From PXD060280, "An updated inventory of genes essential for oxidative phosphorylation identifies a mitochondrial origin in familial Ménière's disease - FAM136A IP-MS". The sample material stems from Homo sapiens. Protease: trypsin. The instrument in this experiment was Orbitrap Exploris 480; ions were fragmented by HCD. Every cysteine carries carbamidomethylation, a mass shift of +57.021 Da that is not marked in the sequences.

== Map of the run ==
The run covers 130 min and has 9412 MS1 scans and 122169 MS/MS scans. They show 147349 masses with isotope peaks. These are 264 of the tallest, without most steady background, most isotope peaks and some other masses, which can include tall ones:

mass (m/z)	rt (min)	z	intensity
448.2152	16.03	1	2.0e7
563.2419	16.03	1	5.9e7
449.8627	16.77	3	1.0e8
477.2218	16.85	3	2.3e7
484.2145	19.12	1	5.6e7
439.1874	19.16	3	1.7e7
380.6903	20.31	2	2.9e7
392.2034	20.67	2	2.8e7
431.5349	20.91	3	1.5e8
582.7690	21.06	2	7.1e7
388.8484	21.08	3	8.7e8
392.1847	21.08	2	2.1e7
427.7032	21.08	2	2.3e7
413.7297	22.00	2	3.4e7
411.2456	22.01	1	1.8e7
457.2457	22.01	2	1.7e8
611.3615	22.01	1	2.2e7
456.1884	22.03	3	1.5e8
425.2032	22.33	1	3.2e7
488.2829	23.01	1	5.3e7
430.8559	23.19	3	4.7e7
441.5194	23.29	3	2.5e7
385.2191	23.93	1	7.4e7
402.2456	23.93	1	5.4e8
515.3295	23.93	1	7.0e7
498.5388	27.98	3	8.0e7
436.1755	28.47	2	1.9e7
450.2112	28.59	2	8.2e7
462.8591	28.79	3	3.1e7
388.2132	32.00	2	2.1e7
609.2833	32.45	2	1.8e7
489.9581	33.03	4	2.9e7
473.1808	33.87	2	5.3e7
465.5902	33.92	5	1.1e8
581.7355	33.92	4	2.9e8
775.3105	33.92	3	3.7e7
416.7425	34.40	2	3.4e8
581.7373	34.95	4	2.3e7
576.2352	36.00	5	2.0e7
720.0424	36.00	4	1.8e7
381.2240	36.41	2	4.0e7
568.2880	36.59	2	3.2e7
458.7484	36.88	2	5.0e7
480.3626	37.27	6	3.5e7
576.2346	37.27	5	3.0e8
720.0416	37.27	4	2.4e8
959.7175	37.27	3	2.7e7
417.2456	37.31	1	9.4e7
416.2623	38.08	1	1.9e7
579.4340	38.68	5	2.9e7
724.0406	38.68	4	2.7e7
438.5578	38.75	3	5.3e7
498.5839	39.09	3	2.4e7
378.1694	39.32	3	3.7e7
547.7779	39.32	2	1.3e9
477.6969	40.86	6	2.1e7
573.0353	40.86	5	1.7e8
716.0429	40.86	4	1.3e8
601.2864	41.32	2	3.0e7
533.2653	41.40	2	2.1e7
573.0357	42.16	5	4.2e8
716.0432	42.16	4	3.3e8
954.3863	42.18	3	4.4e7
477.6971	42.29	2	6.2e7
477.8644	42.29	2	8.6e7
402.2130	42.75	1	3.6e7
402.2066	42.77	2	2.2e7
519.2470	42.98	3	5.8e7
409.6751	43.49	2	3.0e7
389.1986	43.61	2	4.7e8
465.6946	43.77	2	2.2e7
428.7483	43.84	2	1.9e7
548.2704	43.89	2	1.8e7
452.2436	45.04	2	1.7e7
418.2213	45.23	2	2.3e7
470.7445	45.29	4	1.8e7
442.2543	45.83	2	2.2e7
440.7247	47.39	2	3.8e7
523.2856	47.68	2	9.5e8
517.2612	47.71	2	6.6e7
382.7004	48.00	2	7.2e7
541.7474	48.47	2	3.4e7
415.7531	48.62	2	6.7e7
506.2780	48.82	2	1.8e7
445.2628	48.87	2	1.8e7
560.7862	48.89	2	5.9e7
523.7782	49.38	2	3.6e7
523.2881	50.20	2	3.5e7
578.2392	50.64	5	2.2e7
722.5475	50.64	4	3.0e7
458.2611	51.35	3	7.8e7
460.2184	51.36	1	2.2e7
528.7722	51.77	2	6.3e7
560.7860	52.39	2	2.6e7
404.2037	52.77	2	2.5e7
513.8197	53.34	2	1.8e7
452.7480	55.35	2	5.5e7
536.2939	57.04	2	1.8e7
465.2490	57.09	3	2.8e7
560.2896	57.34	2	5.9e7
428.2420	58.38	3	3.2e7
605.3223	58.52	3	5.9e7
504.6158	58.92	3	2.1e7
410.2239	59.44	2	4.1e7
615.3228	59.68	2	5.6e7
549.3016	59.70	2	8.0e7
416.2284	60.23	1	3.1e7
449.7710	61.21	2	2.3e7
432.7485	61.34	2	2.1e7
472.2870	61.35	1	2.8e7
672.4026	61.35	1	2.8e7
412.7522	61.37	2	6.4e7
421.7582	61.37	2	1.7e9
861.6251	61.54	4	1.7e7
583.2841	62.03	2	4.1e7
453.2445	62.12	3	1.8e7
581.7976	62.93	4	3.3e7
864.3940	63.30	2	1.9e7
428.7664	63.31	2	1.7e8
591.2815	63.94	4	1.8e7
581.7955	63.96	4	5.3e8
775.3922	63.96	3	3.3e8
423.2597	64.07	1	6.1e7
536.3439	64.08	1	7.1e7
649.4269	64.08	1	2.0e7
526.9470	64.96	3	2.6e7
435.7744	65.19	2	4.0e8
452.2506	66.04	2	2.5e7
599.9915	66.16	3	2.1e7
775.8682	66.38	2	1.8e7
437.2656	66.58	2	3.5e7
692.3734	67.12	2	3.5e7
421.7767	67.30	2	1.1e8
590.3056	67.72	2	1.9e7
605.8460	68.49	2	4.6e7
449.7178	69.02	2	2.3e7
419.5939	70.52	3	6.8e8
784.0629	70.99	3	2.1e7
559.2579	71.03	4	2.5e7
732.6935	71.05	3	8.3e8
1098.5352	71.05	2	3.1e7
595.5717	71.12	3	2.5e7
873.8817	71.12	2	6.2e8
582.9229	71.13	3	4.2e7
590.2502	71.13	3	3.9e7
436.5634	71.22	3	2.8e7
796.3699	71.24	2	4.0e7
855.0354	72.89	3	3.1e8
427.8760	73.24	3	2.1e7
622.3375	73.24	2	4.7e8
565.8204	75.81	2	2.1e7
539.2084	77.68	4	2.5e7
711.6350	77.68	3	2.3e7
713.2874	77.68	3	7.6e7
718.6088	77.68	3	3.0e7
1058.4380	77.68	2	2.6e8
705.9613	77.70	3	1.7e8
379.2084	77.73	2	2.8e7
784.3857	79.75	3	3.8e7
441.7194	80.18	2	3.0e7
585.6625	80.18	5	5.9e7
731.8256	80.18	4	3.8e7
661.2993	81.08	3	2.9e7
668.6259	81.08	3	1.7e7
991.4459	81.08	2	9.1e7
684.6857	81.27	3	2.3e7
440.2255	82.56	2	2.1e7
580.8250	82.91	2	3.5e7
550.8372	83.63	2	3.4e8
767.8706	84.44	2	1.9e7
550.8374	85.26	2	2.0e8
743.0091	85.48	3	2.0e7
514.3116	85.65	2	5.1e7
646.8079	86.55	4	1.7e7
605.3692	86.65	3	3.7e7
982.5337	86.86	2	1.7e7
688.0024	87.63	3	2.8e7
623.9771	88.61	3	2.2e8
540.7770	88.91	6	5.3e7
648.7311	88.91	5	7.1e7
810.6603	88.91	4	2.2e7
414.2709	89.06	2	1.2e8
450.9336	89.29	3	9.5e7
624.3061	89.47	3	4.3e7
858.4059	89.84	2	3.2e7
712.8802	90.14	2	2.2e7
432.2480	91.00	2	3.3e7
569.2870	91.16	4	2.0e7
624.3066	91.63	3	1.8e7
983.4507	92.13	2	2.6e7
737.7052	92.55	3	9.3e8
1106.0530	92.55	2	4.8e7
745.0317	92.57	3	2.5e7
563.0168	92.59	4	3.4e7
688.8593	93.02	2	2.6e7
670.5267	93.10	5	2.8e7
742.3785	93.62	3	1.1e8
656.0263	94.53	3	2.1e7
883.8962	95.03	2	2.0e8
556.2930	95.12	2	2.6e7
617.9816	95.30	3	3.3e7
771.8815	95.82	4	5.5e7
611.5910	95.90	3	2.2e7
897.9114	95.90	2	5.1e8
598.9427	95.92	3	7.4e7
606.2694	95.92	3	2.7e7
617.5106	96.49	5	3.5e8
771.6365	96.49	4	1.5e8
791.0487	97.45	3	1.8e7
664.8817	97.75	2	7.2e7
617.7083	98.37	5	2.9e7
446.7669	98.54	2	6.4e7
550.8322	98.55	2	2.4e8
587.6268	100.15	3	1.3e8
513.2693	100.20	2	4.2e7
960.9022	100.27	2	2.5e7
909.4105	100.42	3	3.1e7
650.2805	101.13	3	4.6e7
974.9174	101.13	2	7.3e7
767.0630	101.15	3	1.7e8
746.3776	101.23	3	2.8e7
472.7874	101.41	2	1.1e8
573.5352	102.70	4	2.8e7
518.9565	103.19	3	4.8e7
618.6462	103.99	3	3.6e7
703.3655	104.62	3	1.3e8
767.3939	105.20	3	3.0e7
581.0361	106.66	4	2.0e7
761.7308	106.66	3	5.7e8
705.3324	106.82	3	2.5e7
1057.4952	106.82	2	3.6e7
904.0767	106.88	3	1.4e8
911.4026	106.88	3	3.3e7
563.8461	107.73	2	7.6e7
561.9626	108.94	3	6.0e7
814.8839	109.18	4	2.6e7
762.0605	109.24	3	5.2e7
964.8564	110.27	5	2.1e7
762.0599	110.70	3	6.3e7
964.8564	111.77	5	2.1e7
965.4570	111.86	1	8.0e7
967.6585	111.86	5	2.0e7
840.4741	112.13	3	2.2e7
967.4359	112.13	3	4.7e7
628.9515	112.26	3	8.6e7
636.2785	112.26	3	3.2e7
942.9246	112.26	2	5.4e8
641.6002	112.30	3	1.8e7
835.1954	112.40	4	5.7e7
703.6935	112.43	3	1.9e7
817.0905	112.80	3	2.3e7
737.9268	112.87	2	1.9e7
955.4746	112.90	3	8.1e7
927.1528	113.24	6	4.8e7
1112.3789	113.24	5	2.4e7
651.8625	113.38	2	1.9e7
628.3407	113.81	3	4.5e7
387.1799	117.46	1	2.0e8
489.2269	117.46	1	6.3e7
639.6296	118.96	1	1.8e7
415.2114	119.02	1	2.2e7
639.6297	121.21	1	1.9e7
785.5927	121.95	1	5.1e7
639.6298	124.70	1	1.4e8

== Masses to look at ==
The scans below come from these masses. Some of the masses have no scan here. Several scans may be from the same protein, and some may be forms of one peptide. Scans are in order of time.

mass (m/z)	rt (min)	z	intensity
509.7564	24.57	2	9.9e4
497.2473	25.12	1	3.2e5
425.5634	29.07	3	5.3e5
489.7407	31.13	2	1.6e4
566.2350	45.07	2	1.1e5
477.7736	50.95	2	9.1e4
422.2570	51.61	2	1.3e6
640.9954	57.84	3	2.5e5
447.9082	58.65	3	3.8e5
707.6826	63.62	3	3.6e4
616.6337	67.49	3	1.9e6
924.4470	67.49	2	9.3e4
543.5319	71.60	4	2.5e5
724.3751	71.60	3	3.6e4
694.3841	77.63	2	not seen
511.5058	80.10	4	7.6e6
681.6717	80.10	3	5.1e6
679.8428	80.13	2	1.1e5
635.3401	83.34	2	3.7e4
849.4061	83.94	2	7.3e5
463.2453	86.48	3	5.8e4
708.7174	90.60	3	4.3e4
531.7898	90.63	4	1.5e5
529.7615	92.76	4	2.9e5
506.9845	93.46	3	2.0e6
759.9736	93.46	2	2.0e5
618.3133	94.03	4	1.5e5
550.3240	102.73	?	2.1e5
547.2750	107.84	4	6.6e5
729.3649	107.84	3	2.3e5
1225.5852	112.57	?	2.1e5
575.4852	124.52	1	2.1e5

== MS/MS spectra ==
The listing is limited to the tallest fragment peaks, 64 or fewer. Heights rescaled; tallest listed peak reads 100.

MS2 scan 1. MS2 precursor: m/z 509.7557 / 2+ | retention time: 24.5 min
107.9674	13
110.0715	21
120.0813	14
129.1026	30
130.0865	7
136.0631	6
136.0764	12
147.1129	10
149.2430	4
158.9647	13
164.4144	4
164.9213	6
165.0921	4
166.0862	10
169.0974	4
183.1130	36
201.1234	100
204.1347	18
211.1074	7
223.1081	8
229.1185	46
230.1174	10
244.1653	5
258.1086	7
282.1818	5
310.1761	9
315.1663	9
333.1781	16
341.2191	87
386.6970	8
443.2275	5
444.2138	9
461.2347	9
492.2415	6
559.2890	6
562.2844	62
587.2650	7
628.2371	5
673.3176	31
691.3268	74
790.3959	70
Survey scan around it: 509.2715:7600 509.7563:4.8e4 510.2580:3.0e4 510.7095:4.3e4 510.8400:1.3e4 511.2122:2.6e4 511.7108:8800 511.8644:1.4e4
Marked peaks: 201.1234 is a2, 691.3268 is y6, 790.3959 is y7, 562.2844 is y5, 229.1185 is b2, 673.3176 is y6-H2O, 129.1026 is y1-H2O, 204.1347 is y2, 333.1781 is y3, 147.1129 is y1, 444.2138 is y4-NH3, 310.1761 is b3-H2O, 315.1663 is y3-H2O, 461.2347 is y4, 386.6970 is y7-H2O²⁺, 211.1074 is b2-H2O, 130.0865 is y1-NH3, 258.1086 is internal QE, 443.2275 is y4-H2O
Proposed peptide: EVVETQEGK
How sure: 99%
Alternative assignments: none found

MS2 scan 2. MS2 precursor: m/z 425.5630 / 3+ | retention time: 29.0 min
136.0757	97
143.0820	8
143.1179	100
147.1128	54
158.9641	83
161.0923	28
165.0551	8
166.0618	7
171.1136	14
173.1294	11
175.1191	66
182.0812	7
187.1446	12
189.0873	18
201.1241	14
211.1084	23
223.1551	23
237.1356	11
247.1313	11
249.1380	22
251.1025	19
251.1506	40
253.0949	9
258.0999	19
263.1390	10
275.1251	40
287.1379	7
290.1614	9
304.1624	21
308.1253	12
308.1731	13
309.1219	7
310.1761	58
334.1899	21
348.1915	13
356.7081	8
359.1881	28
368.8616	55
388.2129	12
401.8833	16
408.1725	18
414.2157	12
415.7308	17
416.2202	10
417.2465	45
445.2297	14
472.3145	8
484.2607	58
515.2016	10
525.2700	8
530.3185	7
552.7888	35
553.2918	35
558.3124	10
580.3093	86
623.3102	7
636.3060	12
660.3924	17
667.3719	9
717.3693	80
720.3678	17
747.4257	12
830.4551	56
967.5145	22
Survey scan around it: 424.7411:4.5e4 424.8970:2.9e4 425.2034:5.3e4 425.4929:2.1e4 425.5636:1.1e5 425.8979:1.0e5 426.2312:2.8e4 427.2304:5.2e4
Marked peaks: 143.1179 is a2, 136.0757 is imm(Y), 580.3093 is y4, 717.3693 is y5, 175.1191 is y1, 484.2607 is y7²⁺, 830.4551 is y6, 368.8616 is y8³⁺, 417.2465 is y3, 251.1506 is internal HL, 275.1251 is internal HH, 553.2918 is y8²⁺ 13C, 552.7888 is y8²⁺, 359.1881 is y5²⁺, 223.1551 is internal HL-CO, 967.5145 is y7, 304.1624 is y2, 415.7308 is y6²⁺, 401.8833 is y9³⁺, 171.1136 is b2, 445.2297 is b4, 348.1915 is b6²⁺, 308.1731 is b3, 388.2129 is internal HHL, 414.2157 is internal LHY, 247.1313 is internal HH-CO, 237.1356 is internal VH, 558.3124 is b5, 290.1614 is b3-H2O, 525.2700 is internal HHLH, 530.3185 is a5, 287.1379 is y2-NH3
Proposed peptide: AVHHLHYIER
How sure: 99%
Alternative assignments: none found

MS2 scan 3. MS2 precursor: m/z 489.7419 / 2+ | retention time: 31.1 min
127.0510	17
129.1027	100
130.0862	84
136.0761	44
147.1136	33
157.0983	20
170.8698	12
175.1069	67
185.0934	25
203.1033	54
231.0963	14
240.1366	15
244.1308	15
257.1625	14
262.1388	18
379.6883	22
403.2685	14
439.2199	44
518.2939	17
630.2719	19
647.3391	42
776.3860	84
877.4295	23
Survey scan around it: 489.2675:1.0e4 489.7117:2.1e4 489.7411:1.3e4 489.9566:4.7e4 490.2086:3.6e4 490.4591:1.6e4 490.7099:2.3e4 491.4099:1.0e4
Marked peaks: 129.1027 is y1-H2O, 130.0862 is y1-NH3, 776.3860 is y6, 175.1069 is a2, 203.1033 is b2, 439.2199 is y7²⁺, 647.3391 is y5, 147.1136 is y1, 185.0934 is b2-H2O, 877.4295 is y7, 379.6883 is y6-H2O²⁺, 518.2939 is y4, 244.1308 is internal DK, 403.2685 is y3, 257.1625 is y2-H2O
Proposed peptide: TTEEDKQK
How sure: 99%
Alternative assignments: none found

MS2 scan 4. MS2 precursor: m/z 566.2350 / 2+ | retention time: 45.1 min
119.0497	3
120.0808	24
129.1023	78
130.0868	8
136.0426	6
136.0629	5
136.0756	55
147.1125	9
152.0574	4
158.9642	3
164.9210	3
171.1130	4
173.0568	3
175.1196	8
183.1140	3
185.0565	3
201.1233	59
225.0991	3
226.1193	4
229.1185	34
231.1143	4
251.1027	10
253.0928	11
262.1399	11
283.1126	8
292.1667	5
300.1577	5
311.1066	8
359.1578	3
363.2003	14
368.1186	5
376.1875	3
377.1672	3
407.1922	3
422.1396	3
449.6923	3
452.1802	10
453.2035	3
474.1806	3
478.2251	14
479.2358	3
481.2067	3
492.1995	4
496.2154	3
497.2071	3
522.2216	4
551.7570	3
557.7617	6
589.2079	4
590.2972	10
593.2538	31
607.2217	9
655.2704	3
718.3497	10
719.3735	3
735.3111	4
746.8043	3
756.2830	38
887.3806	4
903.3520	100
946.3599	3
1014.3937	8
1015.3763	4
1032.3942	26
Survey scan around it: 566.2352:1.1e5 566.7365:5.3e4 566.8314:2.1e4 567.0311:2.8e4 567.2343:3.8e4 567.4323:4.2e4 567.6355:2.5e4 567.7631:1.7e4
Marked peaks: 903.3520 is y7, 201.1233 is a2, 756.2830 is y6, 229.1185 is b2, 593.2538 is y5, 1032.3942 is y8, 120.0808 is imm(F), 363.2003 is y3, 478.2251 is y4, 452.1802 is y7²⁺, 1014.3937 is y8-H2O, 175.1196 is y1, 311.1066 is internal FM(diox), 283.1126 is internal FM(diox)-CO, 1015.3763 is y8-NH3, 376.1875 is b3
Proposed peptide: VEFM(diox)DDTSR
How sure: 90%
Alternative assignments: none found

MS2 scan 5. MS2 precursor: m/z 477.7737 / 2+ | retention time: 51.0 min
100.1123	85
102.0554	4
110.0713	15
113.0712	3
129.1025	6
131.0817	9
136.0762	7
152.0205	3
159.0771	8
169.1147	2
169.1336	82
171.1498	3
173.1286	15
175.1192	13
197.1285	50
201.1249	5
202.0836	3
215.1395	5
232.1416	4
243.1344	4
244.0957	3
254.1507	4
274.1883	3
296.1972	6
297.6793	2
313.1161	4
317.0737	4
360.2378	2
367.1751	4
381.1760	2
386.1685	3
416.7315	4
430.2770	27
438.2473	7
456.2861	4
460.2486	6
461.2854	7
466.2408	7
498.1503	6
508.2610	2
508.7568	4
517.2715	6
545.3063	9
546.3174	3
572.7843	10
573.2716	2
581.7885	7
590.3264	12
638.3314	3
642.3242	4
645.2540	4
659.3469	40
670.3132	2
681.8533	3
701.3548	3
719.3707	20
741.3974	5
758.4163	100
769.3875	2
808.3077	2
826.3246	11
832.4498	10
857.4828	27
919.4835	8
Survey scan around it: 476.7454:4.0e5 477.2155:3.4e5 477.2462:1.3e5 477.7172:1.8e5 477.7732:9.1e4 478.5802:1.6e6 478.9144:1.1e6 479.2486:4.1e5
Marked peaks: 758.4163 is y7, 169.1336 is a2, 197.1285 is b2, 659.3469 is y6, 430.2770 is y4, 857.4828 is y8, 175.1192 is y1, 545.3063 is y5, 296.1972 is b3, 642.3242 is y6-NH3, 386.1685 is internal VNDG, 274.1883 is y2
Proposed peptide: PVVNDGVVR
How sure: 99%
Alternative assignments: none found

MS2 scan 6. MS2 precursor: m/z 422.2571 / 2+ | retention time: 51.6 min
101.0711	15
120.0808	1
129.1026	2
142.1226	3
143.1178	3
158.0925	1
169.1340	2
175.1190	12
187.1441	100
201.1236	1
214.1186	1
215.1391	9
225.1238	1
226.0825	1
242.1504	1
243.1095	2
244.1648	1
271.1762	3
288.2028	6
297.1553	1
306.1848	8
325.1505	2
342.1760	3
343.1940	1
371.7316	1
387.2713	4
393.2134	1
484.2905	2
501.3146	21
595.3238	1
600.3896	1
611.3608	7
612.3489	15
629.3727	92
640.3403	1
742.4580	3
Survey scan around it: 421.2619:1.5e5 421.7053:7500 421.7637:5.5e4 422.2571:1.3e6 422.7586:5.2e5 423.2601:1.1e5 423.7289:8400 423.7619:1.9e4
Marked peaks: 187.1441 is a2, 629.3727 is y5, 501.3146 is y4, 101.0711 is imm(Q), 612.3489 is y5-NH3, 175.1190 is y1, 215.1391 is b2, 288.2028 is y2, 387.2713 is y3, 742.4580 is y6, 342.1760 is internal QNV, 271.1762 is y2-NH3, 243.1095 is internal QN, 484.2905 is y4-NH3, 158.0925 is y1-NH3, 371.7316 is y6²⁺, 242.1504 is internal LQ, 214.1186 is internal NV, 343.1940 is b3
Proposed peptide: TLQNVLR
How sure: 99%
Alternative assignments: none found

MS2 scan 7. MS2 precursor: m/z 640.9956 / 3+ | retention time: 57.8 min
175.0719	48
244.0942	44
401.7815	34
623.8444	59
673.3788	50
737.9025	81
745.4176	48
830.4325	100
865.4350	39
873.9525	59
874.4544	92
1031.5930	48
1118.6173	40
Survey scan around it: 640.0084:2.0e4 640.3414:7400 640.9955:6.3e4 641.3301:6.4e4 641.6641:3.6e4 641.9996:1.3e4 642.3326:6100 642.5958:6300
Marked peaks: 830.4325 is y15²⁺, 874.4544 is y16²⁺ 13C, 737.9025 is y13²⁺, 873.9525 is y16²⁺, 623.8444 is y11²⁺, 673.3788 is y12²⁺, 175.0719 is b2, 1031.5930 is y9, 745.4176 is y6, 244.0942 is b3-H2O, 1118.6173 is y10, 865.4350 is y16-NH3²⁺
Proposed peptide: SSSGQEVQSSAKEVTQLR
How sure: 90%
Alternative assignments: none found

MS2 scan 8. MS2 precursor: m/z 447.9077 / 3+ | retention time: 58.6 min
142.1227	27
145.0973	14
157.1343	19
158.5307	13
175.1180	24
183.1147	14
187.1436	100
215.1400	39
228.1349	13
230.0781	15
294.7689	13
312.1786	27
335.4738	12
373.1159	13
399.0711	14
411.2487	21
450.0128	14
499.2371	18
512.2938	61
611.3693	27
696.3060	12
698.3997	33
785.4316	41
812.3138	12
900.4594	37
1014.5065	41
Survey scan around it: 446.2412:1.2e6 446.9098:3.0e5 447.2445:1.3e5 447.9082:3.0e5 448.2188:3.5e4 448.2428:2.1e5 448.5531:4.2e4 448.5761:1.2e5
Marked peaks: 187.1436 is a2, 512.2938 is y4, 785.4316 is y7, 1014.5065 is y9, 215.1400 is b2, 900.4594 is y8, 698.3997 is y6, 312.1786 is y2, 611.3693 is y5, 175.1180 is y1, 411.2487 is y3, 499.2371 is y9-NH3²⁺, 230.0781 is internal ND, 228.1349 is internal LN
Proposed peptide: LTLNDSSVTVHR
How sure: 99%
Alternative assignments: none found

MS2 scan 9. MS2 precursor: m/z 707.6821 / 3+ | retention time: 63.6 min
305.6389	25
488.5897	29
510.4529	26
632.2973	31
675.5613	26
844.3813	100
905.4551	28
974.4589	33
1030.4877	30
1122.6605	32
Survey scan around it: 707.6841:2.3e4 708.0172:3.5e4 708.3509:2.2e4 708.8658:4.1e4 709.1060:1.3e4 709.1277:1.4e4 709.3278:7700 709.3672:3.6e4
Marked peaks: 844.3813 is y8, 974.4589 is b9-H2O, 632.2973 is y6, 1030.4877 is y10, 905.4551 is b8
Proposed peptide: ALRTDYNASVSVPDSSGPER
How sure: 60%
Alternative assignments: none found

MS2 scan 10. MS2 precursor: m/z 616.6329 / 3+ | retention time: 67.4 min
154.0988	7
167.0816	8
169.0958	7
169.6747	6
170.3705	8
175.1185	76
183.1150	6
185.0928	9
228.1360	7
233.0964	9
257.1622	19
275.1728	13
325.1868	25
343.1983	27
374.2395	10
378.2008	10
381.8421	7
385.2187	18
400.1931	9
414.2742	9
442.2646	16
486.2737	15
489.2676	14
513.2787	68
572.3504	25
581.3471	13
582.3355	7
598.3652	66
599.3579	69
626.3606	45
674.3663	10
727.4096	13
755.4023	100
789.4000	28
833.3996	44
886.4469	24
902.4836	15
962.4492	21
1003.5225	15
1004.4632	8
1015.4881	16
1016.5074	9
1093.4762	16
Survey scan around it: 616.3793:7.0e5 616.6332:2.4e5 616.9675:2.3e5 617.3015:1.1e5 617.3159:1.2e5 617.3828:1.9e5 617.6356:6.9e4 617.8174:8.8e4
Marked peaks: 755.4023 is b7, 513.2787 is b5, 598.3652 is a6, 626.3606 is b6, 833.3996 is y7, 886.4469 is b8, 962.4492 is y8, 257.1622 is y2-H2O, 1015.4881 is b9, 1093.4762 is y9, 489.2676 is y4, 727.4096 is a7, 275.1728 is y2, 378.2008 is b7²⁺, 374.2395 is y3, 400.1931 is b4, 228.1360 is internal VQ
Proposed peptide: RGDALIEMESEQDVQK
How sure: 99%
Alternative assignments: none found

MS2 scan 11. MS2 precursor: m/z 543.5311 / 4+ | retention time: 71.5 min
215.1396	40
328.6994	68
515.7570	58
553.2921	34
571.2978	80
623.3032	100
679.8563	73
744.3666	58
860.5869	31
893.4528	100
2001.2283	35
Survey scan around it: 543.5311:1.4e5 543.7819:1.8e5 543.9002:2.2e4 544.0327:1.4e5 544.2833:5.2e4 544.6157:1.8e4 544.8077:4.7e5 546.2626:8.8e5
Marked peaks: 623.3032 is y10²⁺, 893.4528 is y7, 571.2978 is b5, 515.7570 is y8²⁺, 744.3666 is y12²⁺, 553.2921 is b5-H2O
Proposed peptide: KHTGFLEISQHSQEFINR
How sure: 90%
Alternative assignments: none found

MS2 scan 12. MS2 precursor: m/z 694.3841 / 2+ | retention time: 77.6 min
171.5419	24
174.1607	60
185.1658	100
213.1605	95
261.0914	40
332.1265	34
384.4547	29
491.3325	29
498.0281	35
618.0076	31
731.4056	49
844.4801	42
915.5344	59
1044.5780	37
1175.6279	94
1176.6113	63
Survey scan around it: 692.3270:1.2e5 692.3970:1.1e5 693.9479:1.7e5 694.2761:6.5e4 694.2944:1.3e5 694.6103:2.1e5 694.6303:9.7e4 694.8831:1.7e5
Marked peaks: 185.1658 is a2, 213.1605 is b2, 1175.6279 is y11, 915.5344 is y9, 731.4056 is y7, 844.4801 is y8, 261.0914 is internal ME, 1044.5780 is y10
Proposed peptide: IVMEAIQQASVAK
How sure: 90%
Alternative assignments: none found

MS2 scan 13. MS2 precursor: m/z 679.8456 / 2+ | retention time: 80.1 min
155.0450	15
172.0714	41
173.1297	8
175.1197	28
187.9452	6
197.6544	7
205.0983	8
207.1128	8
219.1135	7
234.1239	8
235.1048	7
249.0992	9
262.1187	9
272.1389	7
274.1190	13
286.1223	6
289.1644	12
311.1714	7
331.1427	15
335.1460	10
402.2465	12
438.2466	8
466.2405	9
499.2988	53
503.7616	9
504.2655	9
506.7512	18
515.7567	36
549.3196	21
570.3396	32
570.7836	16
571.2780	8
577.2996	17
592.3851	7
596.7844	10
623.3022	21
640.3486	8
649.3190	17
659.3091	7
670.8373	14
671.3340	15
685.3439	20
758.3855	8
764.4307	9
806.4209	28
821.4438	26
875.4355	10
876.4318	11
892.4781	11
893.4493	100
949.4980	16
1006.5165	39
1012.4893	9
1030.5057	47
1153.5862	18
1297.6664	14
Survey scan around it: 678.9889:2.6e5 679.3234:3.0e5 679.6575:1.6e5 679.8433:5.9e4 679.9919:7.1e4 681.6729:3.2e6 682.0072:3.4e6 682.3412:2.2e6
Against scan 11, the neutral mass is about 812.42 Da lighter. The peaks in common include scan 11's y7, y8²⁺ and y10²⁺.
Marked peaks: 893.4493 is y7, 1030.5057 is y8, 515.7567 is y8²⁺, 175.1197 is y1, 806.4209 is y6, 623.3022 is y10²⁺, 549.3196 is y4, 506.7512 is y8-H2O²⁺, 570.7836 is y9-H2O²⁺, 671.3340 is precursor-NH3²⁺, 670.8373 is precursor-H2O²⁺, 402.2465 is y3, 289.1644 is y2, 876.4318 is y7-NH3, 875.4355 is y7-H2O, 1012.4893 is y8-H2O, 466.2405 is b4, 571.2780 is y9-NH3²⁺, 438.2466 is a4, 173.1297 is a2, 311.1714 is b3-H2O, 272.1389 is y2-NH3
Proposed peptide: ISQHSQEFINR
How sure: 99%
Alternative assignments: none found

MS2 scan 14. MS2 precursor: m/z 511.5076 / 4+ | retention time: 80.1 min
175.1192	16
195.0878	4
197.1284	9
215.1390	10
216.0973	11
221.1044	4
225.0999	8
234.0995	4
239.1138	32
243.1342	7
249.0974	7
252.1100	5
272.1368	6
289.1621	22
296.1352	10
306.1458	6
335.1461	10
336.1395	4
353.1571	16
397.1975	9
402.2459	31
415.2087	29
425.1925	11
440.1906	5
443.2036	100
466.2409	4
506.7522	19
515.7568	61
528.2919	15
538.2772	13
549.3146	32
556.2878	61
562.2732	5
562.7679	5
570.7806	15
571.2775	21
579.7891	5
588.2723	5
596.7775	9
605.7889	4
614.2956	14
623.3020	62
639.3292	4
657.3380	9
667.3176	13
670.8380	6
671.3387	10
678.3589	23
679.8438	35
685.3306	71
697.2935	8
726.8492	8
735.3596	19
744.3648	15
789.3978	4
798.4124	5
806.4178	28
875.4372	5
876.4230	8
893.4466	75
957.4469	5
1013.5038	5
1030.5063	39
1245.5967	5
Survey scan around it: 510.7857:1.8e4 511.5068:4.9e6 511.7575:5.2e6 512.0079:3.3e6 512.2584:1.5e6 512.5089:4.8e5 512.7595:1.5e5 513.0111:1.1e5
Compared with scan 11, this peptide measures about 128.09 Da lighter. Recurring here: scan 11's y7, y8²⁺, y10²⁺ and y12²⁺. Shifted by that mass: scan 11's b5 to 443.2036 (b4 here).
Marked peaks: 443.2036 is b4, 893.4466 is y7, 685.3306 is b6, 623.3020 is y10²⁺, 556.2878 is b5, 515.7568 is y8²⁺, 1030.5063 is y8, 679.8438 is y11²⁺, 549.3146 is y4, 239.1138 is b2, 402.2459 is y3, 415.2087 is a4, 806.4178 is y6, 678.3589 is y5, 289.1621 is y2, 571.2775 is y9-NH3²⁺, 735.3596 is y12-H2O²⁺, 506.7522 is y8-H2O²⁺, 175.1192 is y1, 353.1571 is internal SQH, 528.2919 is a5, 744.3648 is y12²⁺, 570.7806 is y9-H2O²⁺, 614.2956 is y10-H2O²⁺, 538.2772 is b5-H2O, 667.3176 is b6-H2O, 216.0973 is internal SQ, 425.1925 is b4-H2O, 215.1390 is internal LE-CO, 296.1352 is b3, 335.1461 is internal SQH-H2O, 657.3380 is a6, 876.4230 is y7-NH3, 225.0999 is internal HS, 243.1342 is internal LE, 272.1368 is y2-NH3, 670.8380 is y11-H2O²⁺, 306.1458 is internal TGF, 579.7891 is y9²⁺, 1013.5038 is b9, 1245.5967 is y10, 875.4372 is y7-H2O, 440.1906 is internal SQHS, 798.4124 is b7, 221.1044 is b2-H2O, 466.2409 is internal ISQH
Proposed peptide: HTGFLEISQHSQEFINR
How sure: 99%
Alternative assignments: none found

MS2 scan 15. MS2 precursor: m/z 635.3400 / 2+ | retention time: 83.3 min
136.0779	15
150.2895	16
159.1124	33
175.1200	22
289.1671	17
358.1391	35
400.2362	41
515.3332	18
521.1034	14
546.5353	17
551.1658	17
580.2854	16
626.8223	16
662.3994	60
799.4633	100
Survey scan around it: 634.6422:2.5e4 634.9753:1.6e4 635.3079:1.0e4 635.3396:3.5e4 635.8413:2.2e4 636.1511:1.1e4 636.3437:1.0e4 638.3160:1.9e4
Marked peaks: 799.4633 is y6, 662.3994 is y5, 400.2362 is y6²⁺, 358.1391 is b4, 175.1200 is y1, 515.3332 is y4, 289.1671 is y2, 626.8223 is precursor-NH3²⁺
Proposed peptide: GENGIHFLLNR
How sure: 99%
Alternative assignments: none found

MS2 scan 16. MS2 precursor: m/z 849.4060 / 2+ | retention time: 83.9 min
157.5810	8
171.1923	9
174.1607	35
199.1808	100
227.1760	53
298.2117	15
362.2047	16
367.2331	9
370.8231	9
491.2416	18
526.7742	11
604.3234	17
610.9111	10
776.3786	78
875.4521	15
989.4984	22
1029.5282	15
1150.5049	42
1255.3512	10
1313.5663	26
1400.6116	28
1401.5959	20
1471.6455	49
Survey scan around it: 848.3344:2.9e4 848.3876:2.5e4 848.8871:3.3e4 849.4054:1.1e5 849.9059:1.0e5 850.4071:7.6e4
Marked peaks: 199.1808 is a2, 227.1760 is b2, 1471.6455 is y12, 1400.6116 is y11, 989.4984 is b9, 298.2117 is b3
Proposed peptide: IIAIM(ox)NESTEFEER
How sure: 60%
Alternative assignments: none found

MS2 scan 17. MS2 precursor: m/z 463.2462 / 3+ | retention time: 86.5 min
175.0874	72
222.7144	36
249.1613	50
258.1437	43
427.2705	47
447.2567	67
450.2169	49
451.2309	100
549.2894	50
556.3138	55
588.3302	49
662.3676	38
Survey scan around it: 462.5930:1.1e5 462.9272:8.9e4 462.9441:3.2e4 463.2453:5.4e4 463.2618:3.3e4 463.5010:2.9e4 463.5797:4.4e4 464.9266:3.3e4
Marked peaks: 451.2309 is b4, 549.2894 is y5, 450.2169 is y4, 662.3676 is y6
Proposed peptide: HEALFQLVESSK
How sure: 90%
Alternative assignments: none found

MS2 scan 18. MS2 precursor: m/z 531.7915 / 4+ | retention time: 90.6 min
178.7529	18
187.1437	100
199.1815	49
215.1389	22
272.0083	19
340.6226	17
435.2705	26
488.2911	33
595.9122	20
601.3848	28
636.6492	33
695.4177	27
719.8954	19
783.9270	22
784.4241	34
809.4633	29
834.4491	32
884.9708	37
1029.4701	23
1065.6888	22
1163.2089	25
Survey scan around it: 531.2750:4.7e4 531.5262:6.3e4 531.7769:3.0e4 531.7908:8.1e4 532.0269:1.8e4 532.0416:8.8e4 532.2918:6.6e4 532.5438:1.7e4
Marked peaks: 199.1815 is a2, 884.9708 is y14²⁺, 784.4241 is y12²⁺ 13C, 834.4491 is y13²⁺, 809.4633 is y6, 695.4177 is y5, 435.2705 is y3, 783.9270 is y12²⁺
Proposed peptide: LLETTEEDKQKNFLFLR
How sure: 90%
Alternative assignments: none found

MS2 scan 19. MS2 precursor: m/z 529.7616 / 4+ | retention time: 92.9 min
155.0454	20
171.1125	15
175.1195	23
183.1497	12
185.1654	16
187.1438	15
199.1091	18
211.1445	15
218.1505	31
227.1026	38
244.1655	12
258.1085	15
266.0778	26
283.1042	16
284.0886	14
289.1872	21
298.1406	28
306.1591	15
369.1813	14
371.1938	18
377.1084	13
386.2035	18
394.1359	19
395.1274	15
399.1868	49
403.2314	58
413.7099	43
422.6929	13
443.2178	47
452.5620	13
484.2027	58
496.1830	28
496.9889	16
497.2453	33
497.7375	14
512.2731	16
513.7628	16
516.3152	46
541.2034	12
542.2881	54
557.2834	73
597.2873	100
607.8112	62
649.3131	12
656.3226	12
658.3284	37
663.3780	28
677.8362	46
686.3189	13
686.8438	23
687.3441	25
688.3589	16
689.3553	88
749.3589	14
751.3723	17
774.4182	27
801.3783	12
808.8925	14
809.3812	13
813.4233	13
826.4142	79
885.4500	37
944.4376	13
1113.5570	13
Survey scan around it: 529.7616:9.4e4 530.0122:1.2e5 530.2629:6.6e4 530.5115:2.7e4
Marked peaks: 597.2873 is b6, 689.3553 is y5, 826.4142 is y6, 557.2834 is y9²⁺, 607.8112 is y10²⁺, 484.2027 is internal PEAAD, 542.2881 is y4, 443.2178 is y3, 677.8362 is y12-H2O²⁺, 413.7099 is y6²⁺, 227.1026 is internal PE, 658.3284 is y11²⁺, 298.1406 is internal PEA, 687.3441 is y12²⁺ 13C, 175.1195 is y1, 686.8438 is y12²⁺, 199.1091 is internal PE-CO, 751.3723 is y13-H2O²⁺, 513.7628 is y8²⁺, 306.1591 is y2, 211.1445 is b2, 258.1085 is internal AAD, 808.8925 is y14-H2O²⁺, 944.4376 is y17-H2O²⁺, 1113.5570 is y9, 809.3812 is y6-NH3, 183.1497 is a2, 801.3783 is b8
Proposed peptide: LPEAADFGTTSSLHFVHMR
How sure: 99%
Alternative assignments: none found

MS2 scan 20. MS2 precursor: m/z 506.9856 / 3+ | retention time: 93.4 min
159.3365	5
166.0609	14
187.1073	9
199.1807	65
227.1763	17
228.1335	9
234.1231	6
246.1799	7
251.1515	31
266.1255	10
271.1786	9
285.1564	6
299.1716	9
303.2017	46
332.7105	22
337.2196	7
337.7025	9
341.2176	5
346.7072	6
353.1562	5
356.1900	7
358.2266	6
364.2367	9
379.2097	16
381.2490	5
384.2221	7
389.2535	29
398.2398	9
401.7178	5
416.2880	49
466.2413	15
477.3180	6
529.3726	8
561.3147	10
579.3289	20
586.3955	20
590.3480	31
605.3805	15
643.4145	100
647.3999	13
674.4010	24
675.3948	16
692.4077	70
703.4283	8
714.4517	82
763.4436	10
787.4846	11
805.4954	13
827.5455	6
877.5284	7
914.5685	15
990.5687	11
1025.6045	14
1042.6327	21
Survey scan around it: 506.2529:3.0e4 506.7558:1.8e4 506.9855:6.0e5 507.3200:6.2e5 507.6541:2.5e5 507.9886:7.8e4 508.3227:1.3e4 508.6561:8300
Marked peaks: 643.4145 is y7, 714.4517 is y8, 692.4077 is b6, 199.1807 is a2, 416.2880 is y4, 303.2017 is y3, 251.1515 is internal IH, 590.3480 is y12²⁺, 674.4010 is b6-H2O, 1042.6327 is y11, 586.3955 is y6, 227.1763 is b2, 379.2097 is internal IHQ, 675.3948 is b6-NH3, 466.2413 is internal IHQS, 605.3805 is b5, 914.5685 is y10, 1025.6045 is y11-NH3, 805.4954 is b7, 787.4846 is b7-H2O, 990.5687 is b10, 266.1255 is internal HQ, 364.2367 is internal LIH, 337.7025 is b6-H2O²⁺, 228.1335 is internal GGI, 299.1716 is internal LAGG, 703.4283 is y14²⁺, 529.3726 is y5, 246.1799 is y2, 827.5455 is y9, 346.7072 is b6²⁺, 477.3180 is b4, 341.2176 is internal GGII, 353.1562 is internal HQS
Proposed peptide: LLIHQSLAGGIIGVK
How sure: 99%
Alternative assignments: none found

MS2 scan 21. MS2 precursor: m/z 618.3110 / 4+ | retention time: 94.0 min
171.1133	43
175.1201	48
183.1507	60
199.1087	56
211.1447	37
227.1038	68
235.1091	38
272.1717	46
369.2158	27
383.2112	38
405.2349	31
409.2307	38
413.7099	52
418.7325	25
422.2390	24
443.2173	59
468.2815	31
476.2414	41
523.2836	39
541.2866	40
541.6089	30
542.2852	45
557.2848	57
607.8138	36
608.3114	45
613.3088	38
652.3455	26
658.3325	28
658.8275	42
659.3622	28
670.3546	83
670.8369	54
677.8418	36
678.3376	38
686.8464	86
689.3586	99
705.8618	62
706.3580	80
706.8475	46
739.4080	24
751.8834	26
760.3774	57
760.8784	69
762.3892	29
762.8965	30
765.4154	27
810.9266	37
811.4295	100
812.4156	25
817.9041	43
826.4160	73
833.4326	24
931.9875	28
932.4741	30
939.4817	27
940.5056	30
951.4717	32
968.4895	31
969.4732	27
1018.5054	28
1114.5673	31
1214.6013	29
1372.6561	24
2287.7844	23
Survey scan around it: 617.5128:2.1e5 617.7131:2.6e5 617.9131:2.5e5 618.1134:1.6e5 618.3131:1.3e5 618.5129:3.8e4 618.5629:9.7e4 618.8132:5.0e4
Against scan 19, this peptide measures about 354.20 Da heavier. Shared peaks include that scan's y4, y5, y6, y6²⁺, y9²⁺, y10²⁺, y11²⁺ and y12²⁺. Shifted by that mass: that scan's b6 to 951.4717 (b9 here).
Marked peaks: 689.3586 is y5, 686.8464 is y12²⁺, 826.4160 is y6, 760.8784 is y13²⁺ 13C, 227.1038 is b2, 183.1507 is internal LP-CO, 443.2173 is y3, 557.2848 is y9²⁺, 760.3774 is y13²⁺, 199.1087 is a2, 413.7099 is y6²⁺, 175.1201 is y1, 608.3114 is y10²⁺ 13C, 542.2852 is y4, 817.9041 is y14²⁺, 476.2414 is b9²⁺, 383.2112 is b7²⁺, 678.3376 is y12-NH3²⁺, 211.1447 is internal LP, 607.8138 is y10²⁺, 677.8418 is y12-H2O²⁺, 951.4717 is b9, 468.2815 is b4, 1214.6013 is y10, 658.3325 is y11²⁺, 765.4154 is b7, 939.4817 is y7, 418.7325 is b8²⁺, 1372.6561 is y12
Proposed peptide: PEKLPEAADFGTTSSLHFVHMR
How sure: 99%
Alternative assignments: none found

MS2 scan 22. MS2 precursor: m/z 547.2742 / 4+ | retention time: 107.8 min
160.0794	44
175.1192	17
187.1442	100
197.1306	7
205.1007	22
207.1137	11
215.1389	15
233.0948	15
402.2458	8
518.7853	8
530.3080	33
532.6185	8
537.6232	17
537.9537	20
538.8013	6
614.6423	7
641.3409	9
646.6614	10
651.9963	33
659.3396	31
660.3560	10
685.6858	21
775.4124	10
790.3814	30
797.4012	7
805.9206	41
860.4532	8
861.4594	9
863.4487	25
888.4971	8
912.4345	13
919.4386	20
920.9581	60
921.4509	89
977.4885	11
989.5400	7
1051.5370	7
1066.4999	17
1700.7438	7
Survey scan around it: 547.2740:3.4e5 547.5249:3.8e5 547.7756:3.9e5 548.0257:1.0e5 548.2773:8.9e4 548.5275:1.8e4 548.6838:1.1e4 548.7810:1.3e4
Marked peaks: 187.1442 is internal TL-CO, 920.9581 is y14²⁺, 805.9206 is y12²⁺, 651.9963 is y15³⁺, 530.3080 is y4, 659.3396 is y5, 790.3814 is y6, 863.4487 is y13²⁺, 205.1007 is a2, 685.6858 is y16³⁺, 919.4386 is y7, 537.9537 is y12³⁺ 13C, 1066.4999 is y8, 175.1192 is y1, 537.6232 is y12³⁺, 215.1389 is internal TL, 233.0948 is b2, 912.4345 is y14-NH3²⁺, 977.4885 is y15²⁺, 641.3409 is y5-H2O, 402.2458 is y3, 797.4012 is y12-NH3²⁺, 197.1306 is internal TL-H2O
Proposed peptide: MTLDDFRIKFEMEQNLR
How sure: 99%
Alternative assignments: none found

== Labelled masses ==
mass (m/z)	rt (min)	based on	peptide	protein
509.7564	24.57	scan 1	EVVETQEGK	MRPS18A
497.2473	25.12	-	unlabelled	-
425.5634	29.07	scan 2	AVHHLHYIER	MRPS5
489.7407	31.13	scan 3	TTEEDKQK	TRMT10C
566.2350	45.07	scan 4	VEFM(diox)DDTSR	RPS28
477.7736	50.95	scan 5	PVVNDGVVR	GRSF1
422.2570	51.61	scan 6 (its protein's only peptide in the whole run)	TLQNVLR	KPNB1 (rests on one peptide)
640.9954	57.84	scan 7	SSSGQEVQSSAKEVTQLR	KRT9 (or a close relative)
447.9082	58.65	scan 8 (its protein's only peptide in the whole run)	LTLNDSSVTVHR	GUF1 (rests on one peptide)
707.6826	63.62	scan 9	ALRTDYNASVSVPDSSGPER (uncertain)	HNRNPK, if the peptide is right
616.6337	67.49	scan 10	RGDALIEMESEQDVQK	GRSF1
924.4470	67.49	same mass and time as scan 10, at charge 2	RGDALIEMESEQDVQK	GRSF1
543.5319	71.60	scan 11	KHTGFLEISQHSQEFINR	TRMT10C
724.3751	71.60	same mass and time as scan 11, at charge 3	KHTGFLEISQHSQEFINR	TRMT10C
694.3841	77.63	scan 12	IVMEAIQQASVAK	PNPT1
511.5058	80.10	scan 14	HTGFLEISQHSQEFINR	TRMT10C
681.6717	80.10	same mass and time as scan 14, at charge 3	HTGFLEISQHSQEFINR	TRMT10C
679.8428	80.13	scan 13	ISQHSQEFINR	TRMT10C
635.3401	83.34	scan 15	GENGIHFLLNR	GRSF1
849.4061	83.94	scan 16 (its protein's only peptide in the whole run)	IIAIM(ox)NESTEFEER (uncertain)	CENPE, if the peptide is right (rests on one peptide)
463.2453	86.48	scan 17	HEALFQLVESSK	NOSTRIN
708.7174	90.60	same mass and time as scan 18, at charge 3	LLETTEEDKQKNFLFLR	TRMT10C
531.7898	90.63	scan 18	LLETTEEDKQKNFLFLR	TRMT10C
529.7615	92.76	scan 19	LPEAADFGTTSSLHFVHMR	GRSF1
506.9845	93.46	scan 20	LLIHQSLAGGIIGVK	HNRNPK
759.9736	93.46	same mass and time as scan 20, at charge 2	LLIHQSLAGGIIGVK	HNRNPK
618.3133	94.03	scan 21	PEKLPEAADFGTTSSLHFVHMR	GRSF1
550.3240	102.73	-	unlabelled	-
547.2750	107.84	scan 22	MTLDDFRIKFEMEQNLR	KRT9 (or a close relative)
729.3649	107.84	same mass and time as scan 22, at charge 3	MTLDDFRIKFEMEQNLR	KRT9 (or a close relative)
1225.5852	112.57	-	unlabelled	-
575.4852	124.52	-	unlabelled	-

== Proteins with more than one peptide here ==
- Scans 3, 11, 13, 14 and 18: 5 peptides of tRNA methyltransferase 10 homolog C (TRMT10C, Q7L0Y3). These scans cover residues 165-181 and 380-397 of its 403 residues.
- Scans 5, 10, 15, 19 and 21: 5 peptides of G-rich sequence factor 1 (GRSF1, Q12849). These scans cover residues 178-188, 193-208, 245-253 and 385-406 of its 480 residues.
- Scans 7 and 22: 2 peptides of Keratin, type I cytoskeletal 9 (KRT9, P35527). These scans cover residues 234-250 and 357-374 of its 623 residues.